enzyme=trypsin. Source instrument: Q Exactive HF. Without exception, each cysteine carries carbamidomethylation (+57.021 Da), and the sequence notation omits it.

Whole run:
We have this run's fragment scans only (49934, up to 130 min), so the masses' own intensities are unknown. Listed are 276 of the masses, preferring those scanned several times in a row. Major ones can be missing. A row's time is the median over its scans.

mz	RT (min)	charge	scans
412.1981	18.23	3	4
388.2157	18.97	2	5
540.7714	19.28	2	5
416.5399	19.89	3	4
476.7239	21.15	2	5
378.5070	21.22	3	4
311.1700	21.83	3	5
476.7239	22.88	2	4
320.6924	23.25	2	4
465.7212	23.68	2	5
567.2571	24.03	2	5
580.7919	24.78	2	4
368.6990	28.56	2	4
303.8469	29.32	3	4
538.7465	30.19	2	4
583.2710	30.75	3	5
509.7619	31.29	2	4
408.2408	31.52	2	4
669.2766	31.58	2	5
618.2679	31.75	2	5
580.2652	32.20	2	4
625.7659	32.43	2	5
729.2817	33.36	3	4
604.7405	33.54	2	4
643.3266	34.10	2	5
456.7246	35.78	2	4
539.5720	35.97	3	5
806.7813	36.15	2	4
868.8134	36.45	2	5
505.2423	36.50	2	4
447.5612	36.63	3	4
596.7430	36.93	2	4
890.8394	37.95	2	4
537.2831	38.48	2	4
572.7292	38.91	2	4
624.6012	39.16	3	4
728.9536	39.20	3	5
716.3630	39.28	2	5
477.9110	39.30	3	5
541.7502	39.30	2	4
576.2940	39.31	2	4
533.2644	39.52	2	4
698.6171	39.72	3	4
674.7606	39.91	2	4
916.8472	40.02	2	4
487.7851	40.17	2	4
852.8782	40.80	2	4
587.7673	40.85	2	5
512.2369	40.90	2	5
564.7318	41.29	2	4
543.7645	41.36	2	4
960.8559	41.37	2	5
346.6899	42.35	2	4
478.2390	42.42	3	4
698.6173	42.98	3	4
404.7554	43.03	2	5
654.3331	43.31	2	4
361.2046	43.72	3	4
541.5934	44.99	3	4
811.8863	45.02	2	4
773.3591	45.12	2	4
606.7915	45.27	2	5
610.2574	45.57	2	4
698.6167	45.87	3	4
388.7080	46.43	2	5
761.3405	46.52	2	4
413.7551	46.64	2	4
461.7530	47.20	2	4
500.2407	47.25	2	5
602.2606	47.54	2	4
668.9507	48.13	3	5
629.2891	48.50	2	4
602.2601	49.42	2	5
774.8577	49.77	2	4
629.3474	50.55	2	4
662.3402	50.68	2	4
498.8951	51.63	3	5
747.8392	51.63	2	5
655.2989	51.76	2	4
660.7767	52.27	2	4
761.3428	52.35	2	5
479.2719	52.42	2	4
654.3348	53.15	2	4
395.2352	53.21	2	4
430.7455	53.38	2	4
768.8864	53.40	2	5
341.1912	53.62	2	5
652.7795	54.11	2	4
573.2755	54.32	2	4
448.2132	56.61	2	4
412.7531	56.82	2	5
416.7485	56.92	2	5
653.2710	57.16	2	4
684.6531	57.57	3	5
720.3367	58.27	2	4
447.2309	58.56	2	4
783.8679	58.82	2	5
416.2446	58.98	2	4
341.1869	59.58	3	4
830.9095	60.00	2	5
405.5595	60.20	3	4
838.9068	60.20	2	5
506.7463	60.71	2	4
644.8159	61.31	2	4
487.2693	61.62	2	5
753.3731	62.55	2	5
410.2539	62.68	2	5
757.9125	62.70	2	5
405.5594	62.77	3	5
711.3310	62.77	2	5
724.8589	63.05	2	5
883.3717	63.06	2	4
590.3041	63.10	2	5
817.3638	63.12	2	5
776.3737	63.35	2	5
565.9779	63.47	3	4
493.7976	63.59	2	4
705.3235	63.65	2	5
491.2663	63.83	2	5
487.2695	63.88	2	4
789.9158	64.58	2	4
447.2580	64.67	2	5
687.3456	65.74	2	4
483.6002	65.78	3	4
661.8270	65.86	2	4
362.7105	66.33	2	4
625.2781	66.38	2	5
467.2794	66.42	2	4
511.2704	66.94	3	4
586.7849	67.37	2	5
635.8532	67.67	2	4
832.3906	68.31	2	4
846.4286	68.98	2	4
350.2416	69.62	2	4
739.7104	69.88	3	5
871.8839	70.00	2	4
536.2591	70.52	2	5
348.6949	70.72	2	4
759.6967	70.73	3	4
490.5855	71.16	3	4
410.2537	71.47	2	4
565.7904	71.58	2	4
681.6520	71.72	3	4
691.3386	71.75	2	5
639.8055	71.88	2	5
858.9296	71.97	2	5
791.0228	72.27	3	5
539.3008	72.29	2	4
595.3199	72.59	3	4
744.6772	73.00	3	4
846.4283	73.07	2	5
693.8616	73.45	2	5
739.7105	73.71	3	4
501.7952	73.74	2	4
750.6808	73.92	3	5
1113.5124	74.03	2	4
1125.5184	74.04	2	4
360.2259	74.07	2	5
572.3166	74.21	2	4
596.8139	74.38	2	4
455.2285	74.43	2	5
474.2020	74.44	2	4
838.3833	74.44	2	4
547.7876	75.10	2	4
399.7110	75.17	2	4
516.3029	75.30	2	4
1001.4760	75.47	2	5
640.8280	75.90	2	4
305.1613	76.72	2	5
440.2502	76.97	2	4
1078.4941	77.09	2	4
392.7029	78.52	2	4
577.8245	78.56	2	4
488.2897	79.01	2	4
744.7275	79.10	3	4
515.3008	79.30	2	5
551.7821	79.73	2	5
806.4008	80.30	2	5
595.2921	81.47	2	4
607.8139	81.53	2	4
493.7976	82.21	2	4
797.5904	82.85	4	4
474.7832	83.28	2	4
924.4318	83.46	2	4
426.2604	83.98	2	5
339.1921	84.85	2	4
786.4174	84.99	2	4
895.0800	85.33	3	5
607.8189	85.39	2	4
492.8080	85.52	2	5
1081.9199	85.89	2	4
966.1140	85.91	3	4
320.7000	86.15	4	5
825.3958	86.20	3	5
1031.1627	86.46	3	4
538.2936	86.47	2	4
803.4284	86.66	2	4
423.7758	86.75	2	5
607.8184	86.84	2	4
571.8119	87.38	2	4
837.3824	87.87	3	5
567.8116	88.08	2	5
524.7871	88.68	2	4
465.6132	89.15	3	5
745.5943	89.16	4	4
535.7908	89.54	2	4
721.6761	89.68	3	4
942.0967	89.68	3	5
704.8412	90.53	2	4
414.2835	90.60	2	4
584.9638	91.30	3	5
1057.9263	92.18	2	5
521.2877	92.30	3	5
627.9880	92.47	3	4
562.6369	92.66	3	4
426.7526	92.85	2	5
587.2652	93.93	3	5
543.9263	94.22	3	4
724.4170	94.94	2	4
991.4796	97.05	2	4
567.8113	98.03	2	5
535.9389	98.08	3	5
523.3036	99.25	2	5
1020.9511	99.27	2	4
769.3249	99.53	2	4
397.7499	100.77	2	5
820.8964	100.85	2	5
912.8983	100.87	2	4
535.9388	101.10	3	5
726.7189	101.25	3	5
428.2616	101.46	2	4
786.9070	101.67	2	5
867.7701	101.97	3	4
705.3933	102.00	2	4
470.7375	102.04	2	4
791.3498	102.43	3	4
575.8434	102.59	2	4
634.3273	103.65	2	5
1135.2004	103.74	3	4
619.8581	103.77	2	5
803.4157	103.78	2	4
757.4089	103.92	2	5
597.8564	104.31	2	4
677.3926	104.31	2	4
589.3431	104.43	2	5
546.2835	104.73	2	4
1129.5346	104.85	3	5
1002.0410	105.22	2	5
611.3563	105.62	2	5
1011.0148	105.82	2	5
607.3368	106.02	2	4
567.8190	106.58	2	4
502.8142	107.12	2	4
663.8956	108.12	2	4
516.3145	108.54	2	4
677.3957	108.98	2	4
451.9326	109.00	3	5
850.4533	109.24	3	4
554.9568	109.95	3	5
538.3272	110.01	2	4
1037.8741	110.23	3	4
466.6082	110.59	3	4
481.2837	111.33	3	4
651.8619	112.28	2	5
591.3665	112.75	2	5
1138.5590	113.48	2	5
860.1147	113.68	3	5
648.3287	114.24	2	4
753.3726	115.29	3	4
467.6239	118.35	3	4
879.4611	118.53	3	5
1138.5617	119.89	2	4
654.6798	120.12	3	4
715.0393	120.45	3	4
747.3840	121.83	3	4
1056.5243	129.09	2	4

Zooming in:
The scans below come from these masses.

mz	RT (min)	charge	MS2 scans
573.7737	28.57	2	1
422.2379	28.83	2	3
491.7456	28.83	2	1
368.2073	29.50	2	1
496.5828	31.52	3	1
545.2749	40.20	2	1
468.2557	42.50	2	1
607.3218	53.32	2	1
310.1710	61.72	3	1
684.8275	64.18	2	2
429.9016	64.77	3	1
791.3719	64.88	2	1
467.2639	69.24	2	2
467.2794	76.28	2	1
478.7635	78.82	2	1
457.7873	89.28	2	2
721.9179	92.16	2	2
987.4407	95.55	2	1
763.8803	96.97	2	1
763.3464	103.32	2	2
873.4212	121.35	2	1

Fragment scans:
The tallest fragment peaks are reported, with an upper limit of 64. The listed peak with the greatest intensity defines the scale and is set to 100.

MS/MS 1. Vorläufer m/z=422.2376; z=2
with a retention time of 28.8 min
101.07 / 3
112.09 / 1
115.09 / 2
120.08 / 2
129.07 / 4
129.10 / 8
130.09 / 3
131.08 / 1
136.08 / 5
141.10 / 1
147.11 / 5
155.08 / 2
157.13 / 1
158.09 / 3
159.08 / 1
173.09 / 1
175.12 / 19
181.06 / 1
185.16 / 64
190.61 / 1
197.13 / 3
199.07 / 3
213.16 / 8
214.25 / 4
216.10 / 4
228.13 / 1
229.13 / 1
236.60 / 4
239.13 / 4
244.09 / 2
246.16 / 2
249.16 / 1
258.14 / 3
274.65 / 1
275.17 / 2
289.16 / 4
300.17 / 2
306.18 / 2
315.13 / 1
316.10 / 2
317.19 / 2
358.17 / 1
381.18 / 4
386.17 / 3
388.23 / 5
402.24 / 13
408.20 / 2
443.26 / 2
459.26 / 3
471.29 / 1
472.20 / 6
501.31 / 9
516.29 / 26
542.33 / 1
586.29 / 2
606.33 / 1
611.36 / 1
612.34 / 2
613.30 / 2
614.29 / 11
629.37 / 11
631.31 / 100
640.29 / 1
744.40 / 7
Call: VIDGAAAAR (0.99)
Peak annotations: 175.12 y1; 246.16 y2; 317.19 y3; 388.23 y4; 459.26 y5; 516.29 y6; 631.31 y7; 744.40 y8; 213.16 b2; 158.09 y1-NH3; 229.13 y2-NH3; 300.17 y3-NH3; 613.30 y7-H2O; 614.29 y7-NH3; 185.16 a2; 101.07 int. GA-CO; 129.07 int. GA; 244.09 int. DGA; 315.13 int. DGAA; 112.09 immonium R-NH3

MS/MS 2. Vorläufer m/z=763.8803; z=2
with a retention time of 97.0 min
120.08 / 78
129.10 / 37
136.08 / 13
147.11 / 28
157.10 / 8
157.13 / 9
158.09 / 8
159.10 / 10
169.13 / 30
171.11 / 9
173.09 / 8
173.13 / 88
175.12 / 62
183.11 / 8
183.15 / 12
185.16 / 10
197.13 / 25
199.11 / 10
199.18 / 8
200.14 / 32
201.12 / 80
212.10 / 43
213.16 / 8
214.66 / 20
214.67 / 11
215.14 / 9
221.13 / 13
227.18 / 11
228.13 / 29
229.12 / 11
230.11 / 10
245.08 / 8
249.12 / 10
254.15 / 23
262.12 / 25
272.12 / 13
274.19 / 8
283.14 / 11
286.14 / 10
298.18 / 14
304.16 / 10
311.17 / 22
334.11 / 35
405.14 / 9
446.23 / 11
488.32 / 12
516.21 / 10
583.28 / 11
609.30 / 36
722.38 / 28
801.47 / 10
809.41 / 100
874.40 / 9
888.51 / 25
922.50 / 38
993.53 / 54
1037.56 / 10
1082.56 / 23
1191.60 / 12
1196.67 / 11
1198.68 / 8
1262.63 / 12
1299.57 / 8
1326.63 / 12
Call: SIADM(+15.99)ALSLYAAER (0.99)
Peak annotations: 175.12 y1; 304.16 y2; 446.23 y4; 609.30 y5; 722.38 y6; 809.41 y7; 922.50 y8; 993.53 y9; 1326.63 y12; 201.12 b2; 158.09 y1-NH3; 1191.60 y11-CH4SO; 1262.63 y12-CH4SO; 183.11 b2-H2O; 254.15 b3-H2O; 516.21 b5-H2O; 173.13 a2; 272.12 int. AAE; 334.11 int. ADM(+15.99); 405.14 int. ADM(+15.99)A; 136.08 immonium Y

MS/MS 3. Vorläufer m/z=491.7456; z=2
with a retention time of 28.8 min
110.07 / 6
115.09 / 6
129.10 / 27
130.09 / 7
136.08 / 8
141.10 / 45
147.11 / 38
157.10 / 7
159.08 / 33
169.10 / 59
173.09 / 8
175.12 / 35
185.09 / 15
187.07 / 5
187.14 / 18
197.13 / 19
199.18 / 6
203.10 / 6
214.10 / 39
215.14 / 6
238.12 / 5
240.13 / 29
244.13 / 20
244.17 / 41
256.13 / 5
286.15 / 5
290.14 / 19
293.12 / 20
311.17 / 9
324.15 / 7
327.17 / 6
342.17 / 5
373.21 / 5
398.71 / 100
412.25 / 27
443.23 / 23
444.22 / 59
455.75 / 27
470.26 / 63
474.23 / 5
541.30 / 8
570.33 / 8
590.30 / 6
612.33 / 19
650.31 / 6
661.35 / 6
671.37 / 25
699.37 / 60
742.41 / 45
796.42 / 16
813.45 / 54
Call: unassigned

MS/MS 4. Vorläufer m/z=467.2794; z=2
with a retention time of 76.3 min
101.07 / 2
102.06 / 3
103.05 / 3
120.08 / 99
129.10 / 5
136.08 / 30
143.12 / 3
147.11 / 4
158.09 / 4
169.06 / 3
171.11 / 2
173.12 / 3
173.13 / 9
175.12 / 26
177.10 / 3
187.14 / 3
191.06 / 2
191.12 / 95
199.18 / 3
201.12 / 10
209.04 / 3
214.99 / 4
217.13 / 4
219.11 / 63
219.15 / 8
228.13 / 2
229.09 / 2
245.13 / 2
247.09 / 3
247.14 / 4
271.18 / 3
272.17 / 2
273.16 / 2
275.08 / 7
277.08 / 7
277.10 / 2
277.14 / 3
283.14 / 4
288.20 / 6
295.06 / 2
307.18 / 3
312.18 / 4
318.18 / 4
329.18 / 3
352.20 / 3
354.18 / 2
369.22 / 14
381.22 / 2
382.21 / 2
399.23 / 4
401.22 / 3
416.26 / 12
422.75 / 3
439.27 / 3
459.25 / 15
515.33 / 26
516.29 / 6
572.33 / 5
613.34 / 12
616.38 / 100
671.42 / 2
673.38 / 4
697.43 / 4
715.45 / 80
Call: AFVTVQIR (0.99)
Peak annotations: 175.12 y1; 288.20 y2; 416.26 y3; 515.33 y4; 616.38 y5; 715.45 y6; 219.11 b2; 318.18 b3; 158.09 y1-NH3; 271.18 y2-NH3; 399.23 y3-NH3; 697.43 y6-H2O; 422.75 y7-H2O^2+; 401.22 b4-H2O; 191.12 a2; 173.13 int. VT-CO; 201.12 int. VT; 219.15 int. FV-CO; 228.13 int. VQ; 247.14 int. FV; 329.18 int. TVQ; 101.07 immonium Q; 120.08 immonium F

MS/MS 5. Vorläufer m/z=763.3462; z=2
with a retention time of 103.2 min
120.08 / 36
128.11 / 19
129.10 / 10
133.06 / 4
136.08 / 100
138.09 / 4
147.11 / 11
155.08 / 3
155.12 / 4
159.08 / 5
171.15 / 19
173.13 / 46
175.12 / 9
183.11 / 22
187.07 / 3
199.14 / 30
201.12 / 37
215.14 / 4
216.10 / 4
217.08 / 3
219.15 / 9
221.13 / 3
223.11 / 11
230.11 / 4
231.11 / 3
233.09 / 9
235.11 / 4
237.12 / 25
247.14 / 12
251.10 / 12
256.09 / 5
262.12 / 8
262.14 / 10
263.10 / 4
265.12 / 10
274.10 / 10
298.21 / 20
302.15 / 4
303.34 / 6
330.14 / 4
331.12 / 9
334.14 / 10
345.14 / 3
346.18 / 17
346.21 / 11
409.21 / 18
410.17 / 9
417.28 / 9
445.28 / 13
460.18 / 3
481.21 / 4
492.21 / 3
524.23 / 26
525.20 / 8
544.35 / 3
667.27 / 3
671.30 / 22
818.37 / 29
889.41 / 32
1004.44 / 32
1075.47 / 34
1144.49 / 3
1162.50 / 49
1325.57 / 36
Call: VTYSADAFFDFDK (0.99)
Peak annotations: 147.11 y1; 262.14 y2; 409.21 y3; 524.23 y4; 671.30 y5; 818.37 y6; 889.41 y7; 1004.44 y8; 1075.47 y9; 1162.50 y10; 1325.57 y11; 201.12 b2; 129.10 y1-H2O; 1144.49 y10-H2O; 183.11 b2-H2O; 346.18 b3-H2O; 173.13 a2; 159.08 int. SA; 187.07 int. AD; 223.11 int. YS-CO; 233.09 int. YS-H2O; 235.11 int. FD-CO; 237.12 int. TY-CO; 251.10 int. YS; 256.09 int. SAD-H2O; 263.10 int. FD; 265.12 int. TY; 274.10 int. SAD; 334.14 int. DAF; 345.14 int. SADA; 410.17 int. FFD; 481.21 int. DAFF; 525.20 int. FDFD; 120.08 immonium F; 136.08 immonium Y

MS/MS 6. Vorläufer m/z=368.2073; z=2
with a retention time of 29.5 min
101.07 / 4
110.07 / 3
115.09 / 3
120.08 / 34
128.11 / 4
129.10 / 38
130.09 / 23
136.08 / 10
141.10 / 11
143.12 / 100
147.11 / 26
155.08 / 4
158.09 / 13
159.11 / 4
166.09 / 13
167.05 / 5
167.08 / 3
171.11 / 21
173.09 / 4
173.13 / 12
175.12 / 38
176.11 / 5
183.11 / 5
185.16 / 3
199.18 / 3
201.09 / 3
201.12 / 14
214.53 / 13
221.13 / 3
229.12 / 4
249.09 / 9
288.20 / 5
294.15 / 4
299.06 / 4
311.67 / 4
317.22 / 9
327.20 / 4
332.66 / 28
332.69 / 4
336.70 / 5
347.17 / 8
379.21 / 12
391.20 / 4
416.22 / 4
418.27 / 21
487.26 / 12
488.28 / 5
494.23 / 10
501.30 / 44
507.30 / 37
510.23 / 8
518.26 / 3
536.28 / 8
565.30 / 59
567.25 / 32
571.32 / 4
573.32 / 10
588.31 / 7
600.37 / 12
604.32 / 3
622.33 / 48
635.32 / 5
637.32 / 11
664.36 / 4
Call: AVM(+15.99)TGLK (0.98)
Peak annotations: 147.11 y1; 317.22 y3; 418.27 y4; 565.30 y5; 664.36 y6; 332.69 y6^2+; 171.11 b2; 129.10 y1-H2O; 130.09 y1-NH3; 201.12 y4-NH3^2+; 501.30 y5-CH4SO; 600.37 y6-CH4SO; 143.12 a2

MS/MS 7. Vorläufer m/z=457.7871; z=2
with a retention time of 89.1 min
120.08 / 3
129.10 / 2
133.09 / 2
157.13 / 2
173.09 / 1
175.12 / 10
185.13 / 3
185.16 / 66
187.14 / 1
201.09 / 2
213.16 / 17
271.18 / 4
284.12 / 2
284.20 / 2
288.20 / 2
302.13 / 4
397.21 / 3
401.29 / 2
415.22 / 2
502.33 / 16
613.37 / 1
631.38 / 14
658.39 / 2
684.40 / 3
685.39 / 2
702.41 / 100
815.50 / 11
Call: VIAETIIR (0.99)
Peak annotations: 175.12 y1; 288.20 y2; 401.29 y3; 502.33 y4; 631.38 y5; 702.41 y6; 815.50 y7; 213.16 b2; 284.20 b3; 271.18 y2-NH3; 613.37 y5-H2O; 684.40 y6-H2O; 685.39 y6-NH3; 185.16 a2; 157.13 int. IA-CO; 173.09 int. AE-CO; 185.13 int. IA; 201.09 int. AE; 284.12 int. AET-H2O; 302.13 int. AET; 415.22 int. IAET

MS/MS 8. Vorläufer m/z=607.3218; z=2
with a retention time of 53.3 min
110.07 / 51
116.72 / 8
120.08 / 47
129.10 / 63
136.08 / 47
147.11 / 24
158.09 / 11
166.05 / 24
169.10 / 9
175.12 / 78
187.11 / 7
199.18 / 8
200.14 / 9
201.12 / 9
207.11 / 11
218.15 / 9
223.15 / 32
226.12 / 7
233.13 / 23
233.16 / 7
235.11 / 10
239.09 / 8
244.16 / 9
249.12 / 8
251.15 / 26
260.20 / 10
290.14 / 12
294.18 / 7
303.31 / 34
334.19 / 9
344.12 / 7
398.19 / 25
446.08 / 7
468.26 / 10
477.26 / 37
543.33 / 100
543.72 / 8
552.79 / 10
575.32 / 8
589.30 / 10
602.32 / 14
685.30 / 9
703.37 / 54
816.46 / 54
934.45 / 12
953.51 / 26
Call: M(+15.99)LHLTVEQAR (0.90)
Peak annotations: 175.12 y1; 602.32 y5; 703.37 y6; 816.46 y7; 953.51 y8; 477.26 y8^2+; 398.19 b3; 158.09 y1-NH3; 468.26 y8-H2O^2+; 334.19 b3-CH4SO; 233.13 a2; 575.32 precursor-CH4SO^2+; 110.07 immonium H

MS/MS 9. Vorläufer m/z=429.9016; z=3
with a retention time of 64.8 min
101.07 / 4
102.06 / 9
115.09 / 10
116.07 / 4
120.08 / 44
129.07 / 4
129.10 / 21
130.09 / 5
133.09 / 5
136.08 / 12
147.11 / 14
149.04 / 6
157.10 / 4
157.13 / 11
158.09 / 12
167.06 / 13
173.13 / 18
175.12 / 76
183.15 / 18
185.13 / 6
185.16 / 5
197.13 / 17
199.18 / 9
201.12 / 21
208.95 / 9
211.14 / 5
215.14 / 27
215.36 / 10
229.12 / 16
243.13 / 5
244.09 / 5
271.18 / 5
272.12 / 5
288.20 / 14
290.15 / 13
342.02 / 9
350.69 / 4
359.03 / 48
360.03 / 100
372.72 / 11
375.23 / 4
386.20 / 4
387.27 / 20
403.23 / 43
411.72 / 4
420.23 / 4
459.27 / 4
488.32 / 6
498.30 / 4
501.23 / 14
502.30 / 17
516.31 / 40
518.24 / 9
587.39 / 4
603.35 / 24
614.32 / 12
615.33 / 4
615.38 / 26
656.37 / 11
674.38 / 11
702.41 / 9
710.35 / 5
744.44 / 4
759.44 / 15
Call: KNEELATVLDR (0.99)
Peak annotations: 175.12 y1; 290.15 y2; 403.23 y3; 502.30 y4; 603.35 y5; 674.38 y6; 501.23 b4; 614.32 b5; 158.09 y1-NH3; 386.20 y3-NH3; 656.37 y6-H2O; 102.06 immonium E

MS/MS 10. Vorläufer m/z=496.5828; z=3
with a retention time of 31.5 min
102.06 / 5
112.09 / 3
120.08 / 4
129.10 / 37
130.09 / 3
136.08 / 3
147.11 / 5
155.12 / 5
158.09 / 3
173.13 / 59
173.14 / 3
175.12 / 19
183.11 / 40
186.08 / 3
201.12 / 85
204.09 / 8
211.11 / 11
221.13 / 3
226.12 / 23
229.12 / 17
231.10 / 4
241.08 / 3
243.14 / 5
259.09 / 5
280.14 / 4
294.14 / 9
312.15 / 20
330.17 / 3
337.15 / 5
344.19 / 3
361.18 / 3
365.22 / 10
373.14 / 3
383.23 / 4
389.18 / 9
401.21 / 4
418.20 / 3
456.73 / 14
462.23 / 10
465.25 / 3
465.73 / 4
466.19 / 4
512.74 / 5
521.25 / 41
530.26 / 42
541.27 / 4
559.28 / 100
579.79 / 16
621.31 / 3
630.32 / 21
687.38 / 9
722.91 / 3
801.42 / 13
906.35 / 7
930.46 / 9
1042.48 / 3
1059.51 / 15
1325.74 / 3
Call: EVTVEENKPTGER (0.99)
Peak annotations: 175.12 y1; 361.18 y3; 462.23 y4; 559.28 y5; 280.14 y5^2+; 687.38 y6; 344.19 y6^2+; 801.42 y7; 401.21 y7^2+; 930.46 y8; 465.73 y8^2+; 1059.51 y9; 530.26 y9^2+; 579.79 y10^2+; 630.32 y11^2+; 229.12 b2; 330.17 b3; 158.09 y1-NH3; 541.27 y5-H2O; 456.73 y8-H2O^2+; 1042.48 y9-NH3; 521.25 y9-H2O^2+; 621.31 y11-H2O^2+; 211.11 b2-H2O; 312.15 b3-H2O; 102.06 a1; 201.12 a2; 231.10 int. EE-CO; 241.08 int. EE-H2O; 243.14 int. NK; 259.09 int. EE; 373.14 int. EEN; 112.09 immonium R-NH3

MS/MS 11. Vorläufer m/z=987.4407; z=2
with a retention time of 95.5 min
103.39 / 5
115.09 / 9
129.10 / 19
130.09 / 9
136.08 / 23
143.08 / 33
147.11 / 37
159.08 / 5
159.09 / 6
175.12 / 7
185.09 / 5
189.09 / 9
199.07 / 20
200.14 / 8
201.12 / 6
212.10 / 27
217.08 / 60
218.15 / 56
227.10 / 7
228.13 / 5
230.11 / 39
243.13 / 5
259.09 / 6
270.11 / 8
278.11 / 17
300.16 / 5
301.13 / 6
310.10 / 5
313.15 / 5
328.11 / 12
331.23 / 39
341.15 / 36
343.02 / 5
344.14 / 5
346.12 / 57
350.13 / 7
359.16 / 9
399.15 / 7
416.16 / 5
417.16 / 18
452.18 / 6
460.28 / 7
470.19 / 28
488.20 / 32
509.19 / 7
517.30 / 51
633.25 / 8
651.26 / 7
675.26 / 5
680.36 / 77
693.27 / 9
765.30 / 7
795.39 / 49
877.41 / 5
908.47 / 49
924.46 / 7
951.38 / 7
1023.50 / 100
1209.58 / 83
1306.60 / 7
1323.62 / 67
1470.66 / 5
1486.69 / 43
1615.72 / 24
Call: AASEEYNWDLN(+0.98)YGEIAK (0.99)
Peak annotations: 147.11 y1; 218.15 y2; 331.23 y3; 460.28 y4; 517.30 y5; 680.36 y6; 795.39 y7; 908.47 y8; 1023.50 y9; 1209.58 y10; 1323.62 y11; 1486.69 y12; 1615.72 y13; 143.08 b2; 230.11 b3; 359.16 b4; 488.20 b5; 651.26 b6; 765.30 b7; 951.38 b8; 129.10 y1-H2O; 130.09 y1-NH3; 200.14 y2-H2O; 201.12 y2-NH3; 1306.60 y11-NH3; 212.10 b3-H2O; 341.15 b4-H2O; 470.19 b5-H2O; 633.25 b6-H2O; 115.09 a2; 159.08 int. AS; 189.09 int. SE-CO; 199.07 int. SE-H2O; 217.08 int. SE; 243.13 int. EI; 259.09 int. EE; 278.11 int. YN; 300.16 int. GEI; 301.13 int. NW; 328.11 int. SEE-H2O; 344.14 int. DLN(+0.98); 346.12 int. SEE; 350.13 int. YGE; 416.16 int. NWD; 417.16 int. ASEE; 509.19 int. SEEY; 136.08 immonium Y; 159.09 immonium W

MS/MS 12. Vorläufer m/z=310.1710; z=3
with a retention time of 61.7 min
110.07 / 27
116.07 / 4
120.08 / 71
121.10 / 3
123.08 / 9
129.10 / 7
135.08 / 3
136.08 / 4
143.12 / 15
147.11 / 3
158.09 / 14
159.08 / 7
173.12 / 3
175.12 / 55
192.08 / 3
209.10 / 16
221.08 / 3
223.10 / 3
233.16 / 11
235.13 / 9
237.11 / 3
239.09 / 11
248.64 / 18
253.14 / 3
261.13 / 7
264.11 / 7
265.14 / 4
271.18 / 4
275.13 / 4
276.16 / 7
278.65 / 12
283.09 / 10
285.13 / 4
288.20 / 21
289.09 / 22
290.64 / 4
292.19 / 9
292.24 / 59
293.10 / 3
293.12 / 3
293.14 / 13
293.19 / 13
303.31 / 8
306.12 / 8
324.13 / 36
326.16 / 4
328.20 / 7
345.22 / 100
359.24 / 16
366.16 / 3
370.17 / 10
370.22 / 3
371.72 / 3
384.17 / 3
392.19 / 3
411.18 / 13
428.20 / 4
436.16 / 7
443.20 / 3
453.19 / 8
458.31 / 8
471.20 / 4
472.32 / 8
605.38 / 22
Call: DAHFIGIR (0.65) or DAHFIGLR (0.30)
Leucine and isoleucine cannot be told apart here.
Peak annotations for the first candidate: 175.12 y1; 288.20 y2; 345.22 y3; 173.12 y3^2+; 458.31 y4; 605.38 y5; 371.72 y6^2+; 324.13 b3; 471.20 b4; 158.09 y1-NH3; 271.18 y2-NH3; 328.20 y3-NH3; 306.12 b3-H2O; 453.19 b4-H2O; 159.08 a2; 443.20 a4; 209.10 int. AH; 285.13 int. HF; 110.07 immonium H; 120.08 immonium F

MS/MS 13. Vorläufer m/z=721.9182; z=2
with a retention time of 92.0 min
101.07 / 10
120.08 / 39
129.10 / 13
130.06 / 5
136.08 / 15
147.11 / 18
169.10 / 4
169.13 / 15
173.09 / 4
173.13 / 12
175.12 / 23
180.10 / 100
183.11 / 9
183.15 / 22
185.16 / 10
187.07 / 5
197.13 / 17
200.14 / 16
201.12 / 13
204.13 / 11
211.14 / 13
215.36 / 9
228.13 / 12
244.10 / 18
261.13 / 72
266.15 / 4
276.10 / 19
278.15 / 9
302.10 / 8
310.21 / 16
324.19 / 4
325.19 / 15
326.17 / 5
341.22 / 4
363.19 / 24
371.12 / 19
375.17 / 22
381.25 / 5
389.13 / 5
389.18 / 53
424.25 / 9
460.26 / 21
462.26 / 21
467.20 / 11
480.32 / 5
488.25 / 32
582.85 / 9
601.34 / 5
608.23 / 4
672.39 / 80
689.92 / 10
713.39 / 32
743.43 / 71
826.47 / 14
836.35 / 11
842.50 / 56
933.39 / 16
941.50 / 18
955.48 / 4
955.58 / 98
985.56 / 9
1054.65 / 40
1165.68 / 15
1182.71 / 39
Call: LM(+15.99)QVLVAPIVSEK (0.99)
Peak annotations: 147.11 y1; 363.19 y3; 462.26 y4; 672.39 y6; 743.43 y7; 842.50 y8; 955.58 y9; 1054.65 y10; 1182.71 y11; 261.13 b2; 389.18 b3; 488.25 b4; 601.34 b5; 129.10 y1-H2O; 1165.68 y11-NH3; 582.85 y11-H2O^2+; 197.13 b2-CH4SO; 325.19 b3-CH4SO; 424.25 b4-CH4SO; 460.26 a4; 689.92 precursor-CH4SO^2+; 169.10 int. AP; 183.15 int. PI-CO; 200.14 int. QV-CO; 211.14 int. PI; 228.13 int. QV; 276.10 int. M(+15.99)Q; 310.21 int. PIV; 341.22 int. QVL; 375.17 int. M(+15.99)QV; 381.25 int. LVAP; 101.07 immonium Q

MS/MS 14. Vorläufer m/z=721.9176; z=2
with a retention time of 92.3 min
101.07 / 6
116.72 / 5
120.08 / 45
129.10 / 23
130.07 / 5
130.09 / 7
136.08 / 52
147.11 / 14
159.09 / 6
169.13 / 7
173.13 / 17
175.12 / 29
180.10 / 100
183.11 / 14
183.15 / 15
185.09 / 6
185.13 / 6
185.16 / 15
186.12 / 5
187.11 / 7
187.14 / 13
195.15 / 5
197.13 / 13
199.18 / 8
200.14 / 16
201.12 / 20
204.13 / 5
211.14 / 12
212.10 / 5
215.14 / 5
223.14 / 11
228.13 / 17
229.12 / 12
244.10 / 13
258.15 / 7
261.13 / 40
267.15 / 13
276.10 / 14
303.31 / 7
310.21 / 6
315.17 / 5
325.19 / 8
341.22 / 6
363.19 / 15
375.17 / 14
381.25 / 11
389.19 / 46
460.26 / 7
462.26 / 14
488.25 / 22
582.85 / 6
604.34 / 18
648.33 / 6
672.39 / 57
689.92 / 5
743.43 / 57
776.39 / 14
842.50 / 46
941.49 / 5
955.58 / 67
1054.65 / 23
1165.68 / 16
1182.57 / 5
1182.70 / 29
Same precursor as scan 13 and at about the same time. The peaks in common include scan 13's y3, y4, y6, y7, y8, y9, y10 and y11.
Call: LM(+15.99)QVLVAPIVSEK (0.99)
Peak annotations: 147.11 y1; 363.19 y3; 462.26 y4; 672.39 y6; 743.43 y7; 842.50 y8; 955.58 y9; 1054.65 y10; 1182.70 y11; 261.13 b2; 389.19 b3; 488.25 b4; 129.10 y1-H2O; 130.09 y1-NH3; 258.15 y2-H2O; 1165.68 y11-NH3; 582.85 y11-H2O^2+; 197.13 b2-CH4SO; 325.19 b3-CH4SO; 460.26 a4; 689.92 precursor-CH4SO^2+; 183.15 int. PI-CO; 187.11 int. VS; 200.14 int. QV-CO; 211.14 int. PI; 228.13 int. QV; 276.10 int. M(+15.99)Q; 310.21 int. PIV; 341.22 int. QVL; 375.17 int. M(+15.99)QV; 381.25 int. LVAP; 101.07 immonium Q

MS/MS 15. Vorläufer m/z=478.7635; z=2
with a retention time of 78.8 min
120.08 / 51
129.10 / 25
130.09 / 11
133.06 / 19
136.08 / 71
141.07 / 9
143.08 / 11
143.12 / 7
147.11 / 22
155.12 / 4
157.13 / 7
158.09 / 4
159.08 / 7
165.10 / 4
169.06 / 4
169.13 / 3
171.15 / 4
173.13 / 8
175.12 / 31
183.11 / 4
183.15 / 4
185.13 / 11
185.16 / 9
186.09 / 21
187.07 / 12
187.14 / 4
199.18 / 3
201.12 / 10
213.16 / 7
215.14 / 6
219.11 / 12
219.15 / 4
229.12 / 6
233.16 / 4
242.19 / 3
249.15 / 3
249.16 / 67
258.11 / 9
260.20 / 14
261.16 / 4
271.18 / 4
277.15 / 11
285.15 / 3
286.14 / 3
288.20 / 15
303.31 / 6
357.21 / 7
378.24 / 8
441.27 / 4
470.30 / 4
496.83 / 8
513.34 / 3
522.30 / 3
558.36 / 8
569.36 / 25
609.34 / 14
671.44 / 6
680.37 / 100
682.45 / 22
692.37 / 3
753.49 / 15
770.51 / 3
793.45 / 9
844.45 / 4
Call: YIASSFLR (0.99)
Peak annotations: 175.12 y1; 288.20 y2; 522.30 y4; 609.34 y5; 680.37 y6; 793.45 y7; 277.15 b2; 158.09 y1-NH3; 271.18 y2-NH3; 249.16 a2; 141.07 int. AS-H2O; 157.13 int. IA-CO; 159.08 int. AS; 185.13 int. IA; 233.16 int. FL-CO; 261.16 int. FL; 120.08 immonium F; 136.08 immonium Y
Probably mixed in: GQVLAIGGLK (2+), giving 147.11 y1; 186.09 b2; 260.20 y2; 285.15 b3; 558.36 y6; 671.44 y7; 770.51 y8

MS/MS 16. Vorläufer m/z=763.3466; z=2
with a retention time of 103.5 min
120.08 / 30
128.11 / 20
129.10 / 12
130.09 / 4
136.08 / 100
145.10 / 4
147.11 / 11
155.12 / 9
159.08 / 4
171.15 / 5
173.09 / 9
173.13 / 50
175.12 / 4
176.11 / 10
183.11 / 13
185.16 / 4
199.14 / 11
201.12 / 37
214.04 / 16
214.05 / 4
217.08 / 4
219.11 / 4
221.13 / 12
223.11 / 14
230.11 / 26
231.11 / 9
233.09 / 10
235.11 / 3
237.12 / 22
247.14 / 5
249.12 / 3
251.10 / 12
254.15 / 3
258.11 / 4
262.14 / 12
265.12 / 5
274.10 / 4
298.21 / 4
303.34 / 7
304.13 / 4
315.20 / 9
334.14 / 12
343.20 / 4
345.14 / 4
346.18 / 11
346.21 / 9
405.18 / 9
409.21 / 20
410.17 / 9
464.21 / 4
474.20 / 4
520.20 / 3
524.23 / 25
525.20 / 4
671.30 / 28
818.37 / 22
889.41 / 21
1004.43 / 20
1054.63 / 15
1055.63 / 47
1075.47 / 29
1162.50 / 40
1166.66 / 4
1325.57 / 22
The same precursor as scan 5 and at about the same time. Recurring here: scan 5's y4, y5, y6, y7, y8, y9, y10 and y11.
Call: VTYSADAFFDFDK (0.99)
Peak annotations: 147.11 y1; 262.14 y2; 409.21 y3; 524.23 y4; 671.30 y5; 818.37 y6; 889.41 y7; 1004.43 y8; 1075.47 y9; 1162.50 y10; 1325.57 y11; 201.12 b2; 129.10 y1-H2O; 130.09 y1-NH3; 183.11 b2-H2O; 346.18 b3-H2O; 173.13 a2; 159.08 int. SA; 219.11 int. AF; 223.11 int. YS-CO; 233.09 int. YS-H2O; 237.12 int. TY-CO; 251.10 int. YS; 258.11 int. ADA; 265.12 int. TY; 274.10 int. SAD; 334.14 int. DAF; 345.14 int. SADA; 405.18 int. ADAF; 410.17 int. FFD; 525.20 int. FDFD; 120.08 immonium F; 136.08 immonium Y

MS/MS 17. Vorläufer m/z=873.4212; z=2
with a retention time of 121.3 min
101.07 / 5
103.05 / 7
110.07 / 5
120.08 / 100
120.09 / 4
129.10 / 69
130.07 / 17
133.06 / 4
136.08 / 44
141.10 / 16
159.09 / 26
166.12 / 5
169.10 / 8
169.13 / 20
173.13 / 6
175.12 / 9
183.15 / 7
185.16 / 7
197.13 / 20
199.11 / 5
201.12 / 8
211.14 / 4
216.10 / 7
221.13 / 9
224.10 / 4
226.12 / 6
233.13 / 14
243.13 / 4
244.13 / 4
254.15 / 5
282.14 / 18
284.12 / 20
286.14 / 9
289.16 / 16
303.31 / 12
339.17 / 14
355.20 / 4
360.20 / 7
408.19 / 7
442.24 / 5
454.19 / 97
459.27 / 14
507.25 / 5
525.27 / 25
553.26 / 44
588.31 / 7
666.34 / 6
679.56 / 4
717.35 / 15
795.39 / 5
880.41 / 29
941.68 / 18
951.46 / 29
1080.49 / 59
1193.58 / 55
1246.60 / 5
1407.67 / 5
Call: (-17.03)-QGLGDVIEAYEEVANR (0.99)
Peak annotations: 175.12 y1; 289.16 y2; 360.20 y3; 459.27 y4; 588.31 y5; 717.35 y6; 880.41 y7; 951.46 y8; 1080.49 y9; 1193.58 y10; 1407.67 y12; 282.14 b3; 339.17 b4; 454.19 b5; 553.26 b6; 666.34 b7; 795.39 b8; 442.24 y4-NH3; 254.15 a3; 525.27 a6; 243.13 int. IE; 286.14 int. LGD; 101.07 immonium Q; 136.08 immonium Y

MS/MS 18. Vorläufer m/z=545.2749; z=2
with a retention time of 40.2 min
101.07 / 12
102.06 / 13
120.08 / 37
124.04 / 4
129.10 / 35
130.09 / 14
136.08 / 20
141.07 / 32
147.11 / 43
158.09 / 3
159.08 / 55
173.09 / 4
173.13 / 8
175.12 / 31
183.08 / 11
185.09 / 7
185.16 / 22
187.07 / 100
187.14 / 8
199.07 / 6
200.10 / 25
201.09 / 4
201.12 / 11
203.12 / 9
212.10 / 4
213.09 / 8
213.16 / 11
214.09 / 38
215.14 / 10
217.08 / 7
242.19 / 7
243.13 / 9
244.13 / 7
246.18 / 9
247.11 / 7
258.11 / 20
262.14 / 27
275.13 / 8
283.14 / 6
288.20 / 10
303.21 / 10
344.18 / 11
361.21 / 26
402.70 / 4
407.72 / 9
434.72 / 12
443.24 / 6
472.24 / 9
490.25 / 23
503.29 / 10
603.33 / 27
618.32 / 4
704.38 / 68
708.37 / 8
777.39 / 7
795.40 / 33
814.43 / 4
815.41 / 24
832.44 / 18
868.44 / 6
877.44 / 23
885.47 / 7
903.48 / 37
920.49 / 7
Call: GEAQTLEVDK (0.99)
Peak annotations: 147.11 y1; 262.14 y2; 361.21 y3; 490.25 y4; 603.33 y5; 704.38 y6; 832.44 y7; 903.48 y8; 187.07 b2; 258.11 b3; 129.10 y1-H2O; 130.09 y1-NH3; 244.13 y2-H2O; 344.18 y3-NH3; 472.24 y4-H2O; 814.43 y7-H2O; 815.41 y7-NH3; 407.72 y7-H2O^2+; 885.47 y8-H2O; 443.24 y8-H2O^2+; 159.08 a2; 173.09 int. EA-CO; 183.08 int. EA-H2O; 187.14 int. TL-CO; 200.10 int. AQ; 201.09 int. EA; 215.14 int. TL; 243.13 int. LE; 101.07 immonium Q; 102.06 immonium E

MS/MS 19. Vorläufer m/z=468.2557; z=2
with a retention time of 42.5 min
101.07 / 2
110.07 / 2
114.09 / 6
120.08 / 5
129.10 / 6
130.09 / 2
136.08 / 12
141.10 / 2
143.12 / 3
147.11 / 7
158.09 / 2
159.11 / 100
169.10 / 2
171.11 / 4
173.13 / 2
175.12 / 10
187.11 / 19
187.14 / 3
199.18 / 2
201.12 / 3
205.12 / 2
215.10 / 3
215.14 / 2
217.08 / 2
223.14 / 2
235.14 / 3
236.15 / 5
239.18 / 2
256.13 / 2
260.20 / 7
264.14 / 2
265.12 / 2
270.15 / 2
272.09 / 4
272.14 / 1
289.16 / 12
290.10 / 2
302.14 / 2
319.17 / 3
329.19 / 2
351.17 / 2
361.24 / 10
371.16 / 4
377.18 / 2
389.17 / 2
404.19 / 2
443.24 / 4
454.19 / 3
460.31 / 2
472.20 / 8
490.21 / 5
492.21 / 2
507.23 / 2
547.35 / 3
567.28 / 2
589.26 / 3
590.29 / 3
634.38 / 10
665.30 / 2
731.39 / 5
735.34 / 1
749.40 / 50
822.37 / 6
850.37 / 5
Call: SVDSSVTLK (0.99)
Peak annotations: 147.11 y1; 260.20 y2; 361.24 y3; 460.31 y4; 547.35 y5; 634.38 y6; 749.40 y7; 187.11 b2; 302.14 b3; 389.17 b4; 129.10 y1-H2O; 130.09 y1-NH3; 731.39 y7-H2O; 169.10 b2-H2O; 371.16 b4-H2O; 159.11 a2; 173.13 int. VT-CO; 187.14 int. TL-CO; 201.12 int. VT; 215.10 int. VD; 215.14 int. TL; 272.09 int. DSS-H2O; 290.10 int. DSS

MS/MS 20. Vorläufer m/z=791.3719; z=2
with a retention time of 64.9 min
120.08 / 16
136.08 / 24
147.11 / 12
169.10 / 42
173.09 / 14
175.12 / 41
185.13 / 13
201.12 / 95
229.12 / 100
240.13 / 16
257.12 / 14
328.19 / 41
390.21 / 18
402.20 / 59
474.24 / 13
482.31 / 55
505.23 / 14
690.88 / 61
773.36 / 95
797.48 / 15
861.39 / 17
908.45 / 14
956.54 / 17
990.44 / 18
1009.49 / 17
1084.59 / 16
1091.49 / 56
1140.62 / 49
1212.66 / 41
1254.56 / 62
Call: DIVYTENELDSQR (0.99)
Peak annotations: 175.12 y1; 390.21 y3; 505.23 y4; 861.39 y7; 990.44 y8; 1091.49 y9; 1254.56 y10; 229.12 b2; 328.19 b3; 201.12 a2; 136.08 immonium Y

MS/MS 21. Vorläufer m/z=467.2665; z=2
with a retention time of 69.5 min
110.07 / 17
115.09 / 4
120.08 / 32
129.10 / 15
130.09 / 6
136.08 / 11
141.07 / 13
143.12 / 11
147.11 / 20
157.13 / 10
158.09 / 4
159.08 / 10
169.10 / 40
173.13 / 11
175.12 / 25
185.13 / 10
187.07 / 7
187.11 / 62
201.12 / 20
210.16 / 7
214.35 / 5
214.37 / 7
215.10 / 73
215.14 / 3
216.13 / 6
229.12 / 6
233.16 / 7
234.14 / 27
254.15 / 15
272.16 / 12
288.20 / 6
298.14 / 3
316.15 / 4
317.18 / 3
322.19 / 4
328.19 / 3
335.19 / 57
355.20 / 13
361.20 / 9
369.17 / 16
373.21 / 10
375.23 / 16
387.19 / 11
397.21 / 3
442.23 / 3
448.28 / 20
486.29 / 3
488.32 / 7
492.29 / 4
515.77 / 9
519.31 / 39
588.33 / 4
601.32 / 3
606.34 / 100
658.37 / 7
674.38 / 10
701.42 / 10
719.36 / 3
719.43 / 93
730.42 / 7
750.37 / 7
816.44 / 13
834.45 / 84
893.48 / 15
Call: VDLSALTSK (0.99)
Peak annotations: 147.11 y1; 234.14 y2; 335.19 y3; 448.28 y4; 519.31 y5; 606.34 y6; 719.43 y7; 834.45 y8; 215.10 b2; 328.19 b3; 129.10 y1-H2O; 130.09 y1-NH3; 216.13 y2-H2O; 317.18 y3-H2O; 588.33 y6-H2O; 701.42 y7-H2O; 816.44 y8-H2O; 397.21 b4-H2O; 187.11 a2; 141.07 int. SA-H2O; 157.13 int. AL-CO; 159.08 int. SA; 173.13 int. LS-CO; 185.13 int. AL; 201.12 int. LS; 215.14 int. LT; 229.12 int. DL; 254.15 int. LSA-H2O; 272.16 int. LSA; 298.14 int. DLS-H2O; 316.15 int. DLS; 373.21 int. SALT; 387.19 int. DLSA

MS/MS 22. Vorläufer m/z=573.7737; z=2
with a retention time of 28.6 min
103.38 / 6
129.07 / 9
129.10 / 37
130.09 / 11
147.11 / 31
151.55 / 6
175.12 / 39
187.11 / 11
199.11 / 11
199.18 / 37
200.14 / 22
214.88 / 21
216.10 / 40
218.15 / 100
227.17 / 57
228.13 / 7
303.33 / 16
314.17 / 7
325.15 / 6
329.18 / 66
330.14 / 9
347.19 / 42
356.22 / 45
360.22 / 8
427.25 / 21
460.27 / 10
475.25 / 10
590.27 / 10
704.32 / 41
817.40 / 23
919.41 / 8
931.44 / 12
Call: TNNLNDDNVK (0.99)
Peak annotations: 147.11 y1; 360.22 y3; 475.25 y4; 590.27 y5; 704.32 y6; 817.40 y7; 931.44 y8; 216.10 b2; 330.14 b3; 129.10 y1-H2O; 130.09 y1-NH3

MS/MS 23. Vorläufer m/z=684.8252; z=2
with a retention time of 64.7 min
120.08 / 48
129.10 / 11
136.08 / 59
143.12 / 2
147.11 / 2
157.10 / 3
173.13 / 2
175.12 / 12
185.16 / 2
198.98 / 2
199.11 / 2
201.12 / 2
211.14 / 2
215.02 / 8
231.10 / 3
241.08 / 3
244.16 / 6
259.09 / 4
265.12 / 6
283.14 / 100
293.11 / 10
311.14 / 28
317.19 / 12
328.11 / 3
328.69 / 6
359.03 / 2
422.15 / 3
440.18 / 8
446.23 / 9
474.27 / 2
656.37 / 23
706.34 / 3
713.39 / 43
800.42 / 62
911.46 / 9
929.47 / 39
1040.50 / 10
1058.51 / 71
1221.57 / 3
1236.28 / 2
Call: FYEESGPLEAAR (0.99)
Peak annotations: 175.12 y1; 317.19 y3; 446.23 y4; 656.37 y6; 328.69 y6^2+; 713.39 y7; 800.42 y8; 929.47 y9; 1058.51 y10; 1221.57 y11; 311.14 b2; 440.18 b3; 911.46 y9-H2O; 1040.50 y10-H2O; 283.14 a2; 211.14 int. PL; 231.10 int. EE-CO; 241.08 int. EE-H2O; 259.09 int. EE; 265.12 int. YE-CO; 293.11 int. YE; 422.15 int. YEE; 120.08 immonium F; 136.08 immonium Y

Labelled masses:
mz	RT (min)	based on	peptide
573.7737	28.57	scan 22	TNNLNDDNVK
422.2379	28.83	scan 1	VIDGAAAAR
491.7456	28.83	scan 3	no label
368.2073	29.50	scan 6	AVM(+15.99)TGLK
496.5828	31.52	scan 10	EVTVEENKPTGER
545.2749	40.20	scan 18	GEAQTLEVDK
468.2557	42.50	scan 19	SVDSSVTLK
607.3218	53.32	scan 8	M(+15.99)LHLTVEQAR
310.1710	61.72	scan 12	DAHFIGIR (I or L uncertain)
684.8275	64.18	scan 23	FYEESGPLEAAR
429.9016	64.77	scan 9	KNEELATVLDR
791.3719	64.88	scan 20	DIVYTENELDSQR
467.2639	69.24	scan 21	VDLSALTSK
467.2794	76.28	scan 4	AFVTVQIR
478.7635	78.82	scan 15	YIASSFLR
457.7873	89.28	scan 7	VIAETIIR
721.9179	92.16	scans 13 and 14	LM(+15.99)QVLVAPIVSEK
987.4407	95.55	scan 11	AASEEYNWDLN(+0.98)YGEIAK
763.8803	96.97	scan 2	SIADM(+15.99)ALSLYAAER
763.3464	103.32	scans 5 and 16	VTYSADAFFDFDK
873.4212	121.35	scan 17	(-17.03)-QGLGDVIEAYEEVANR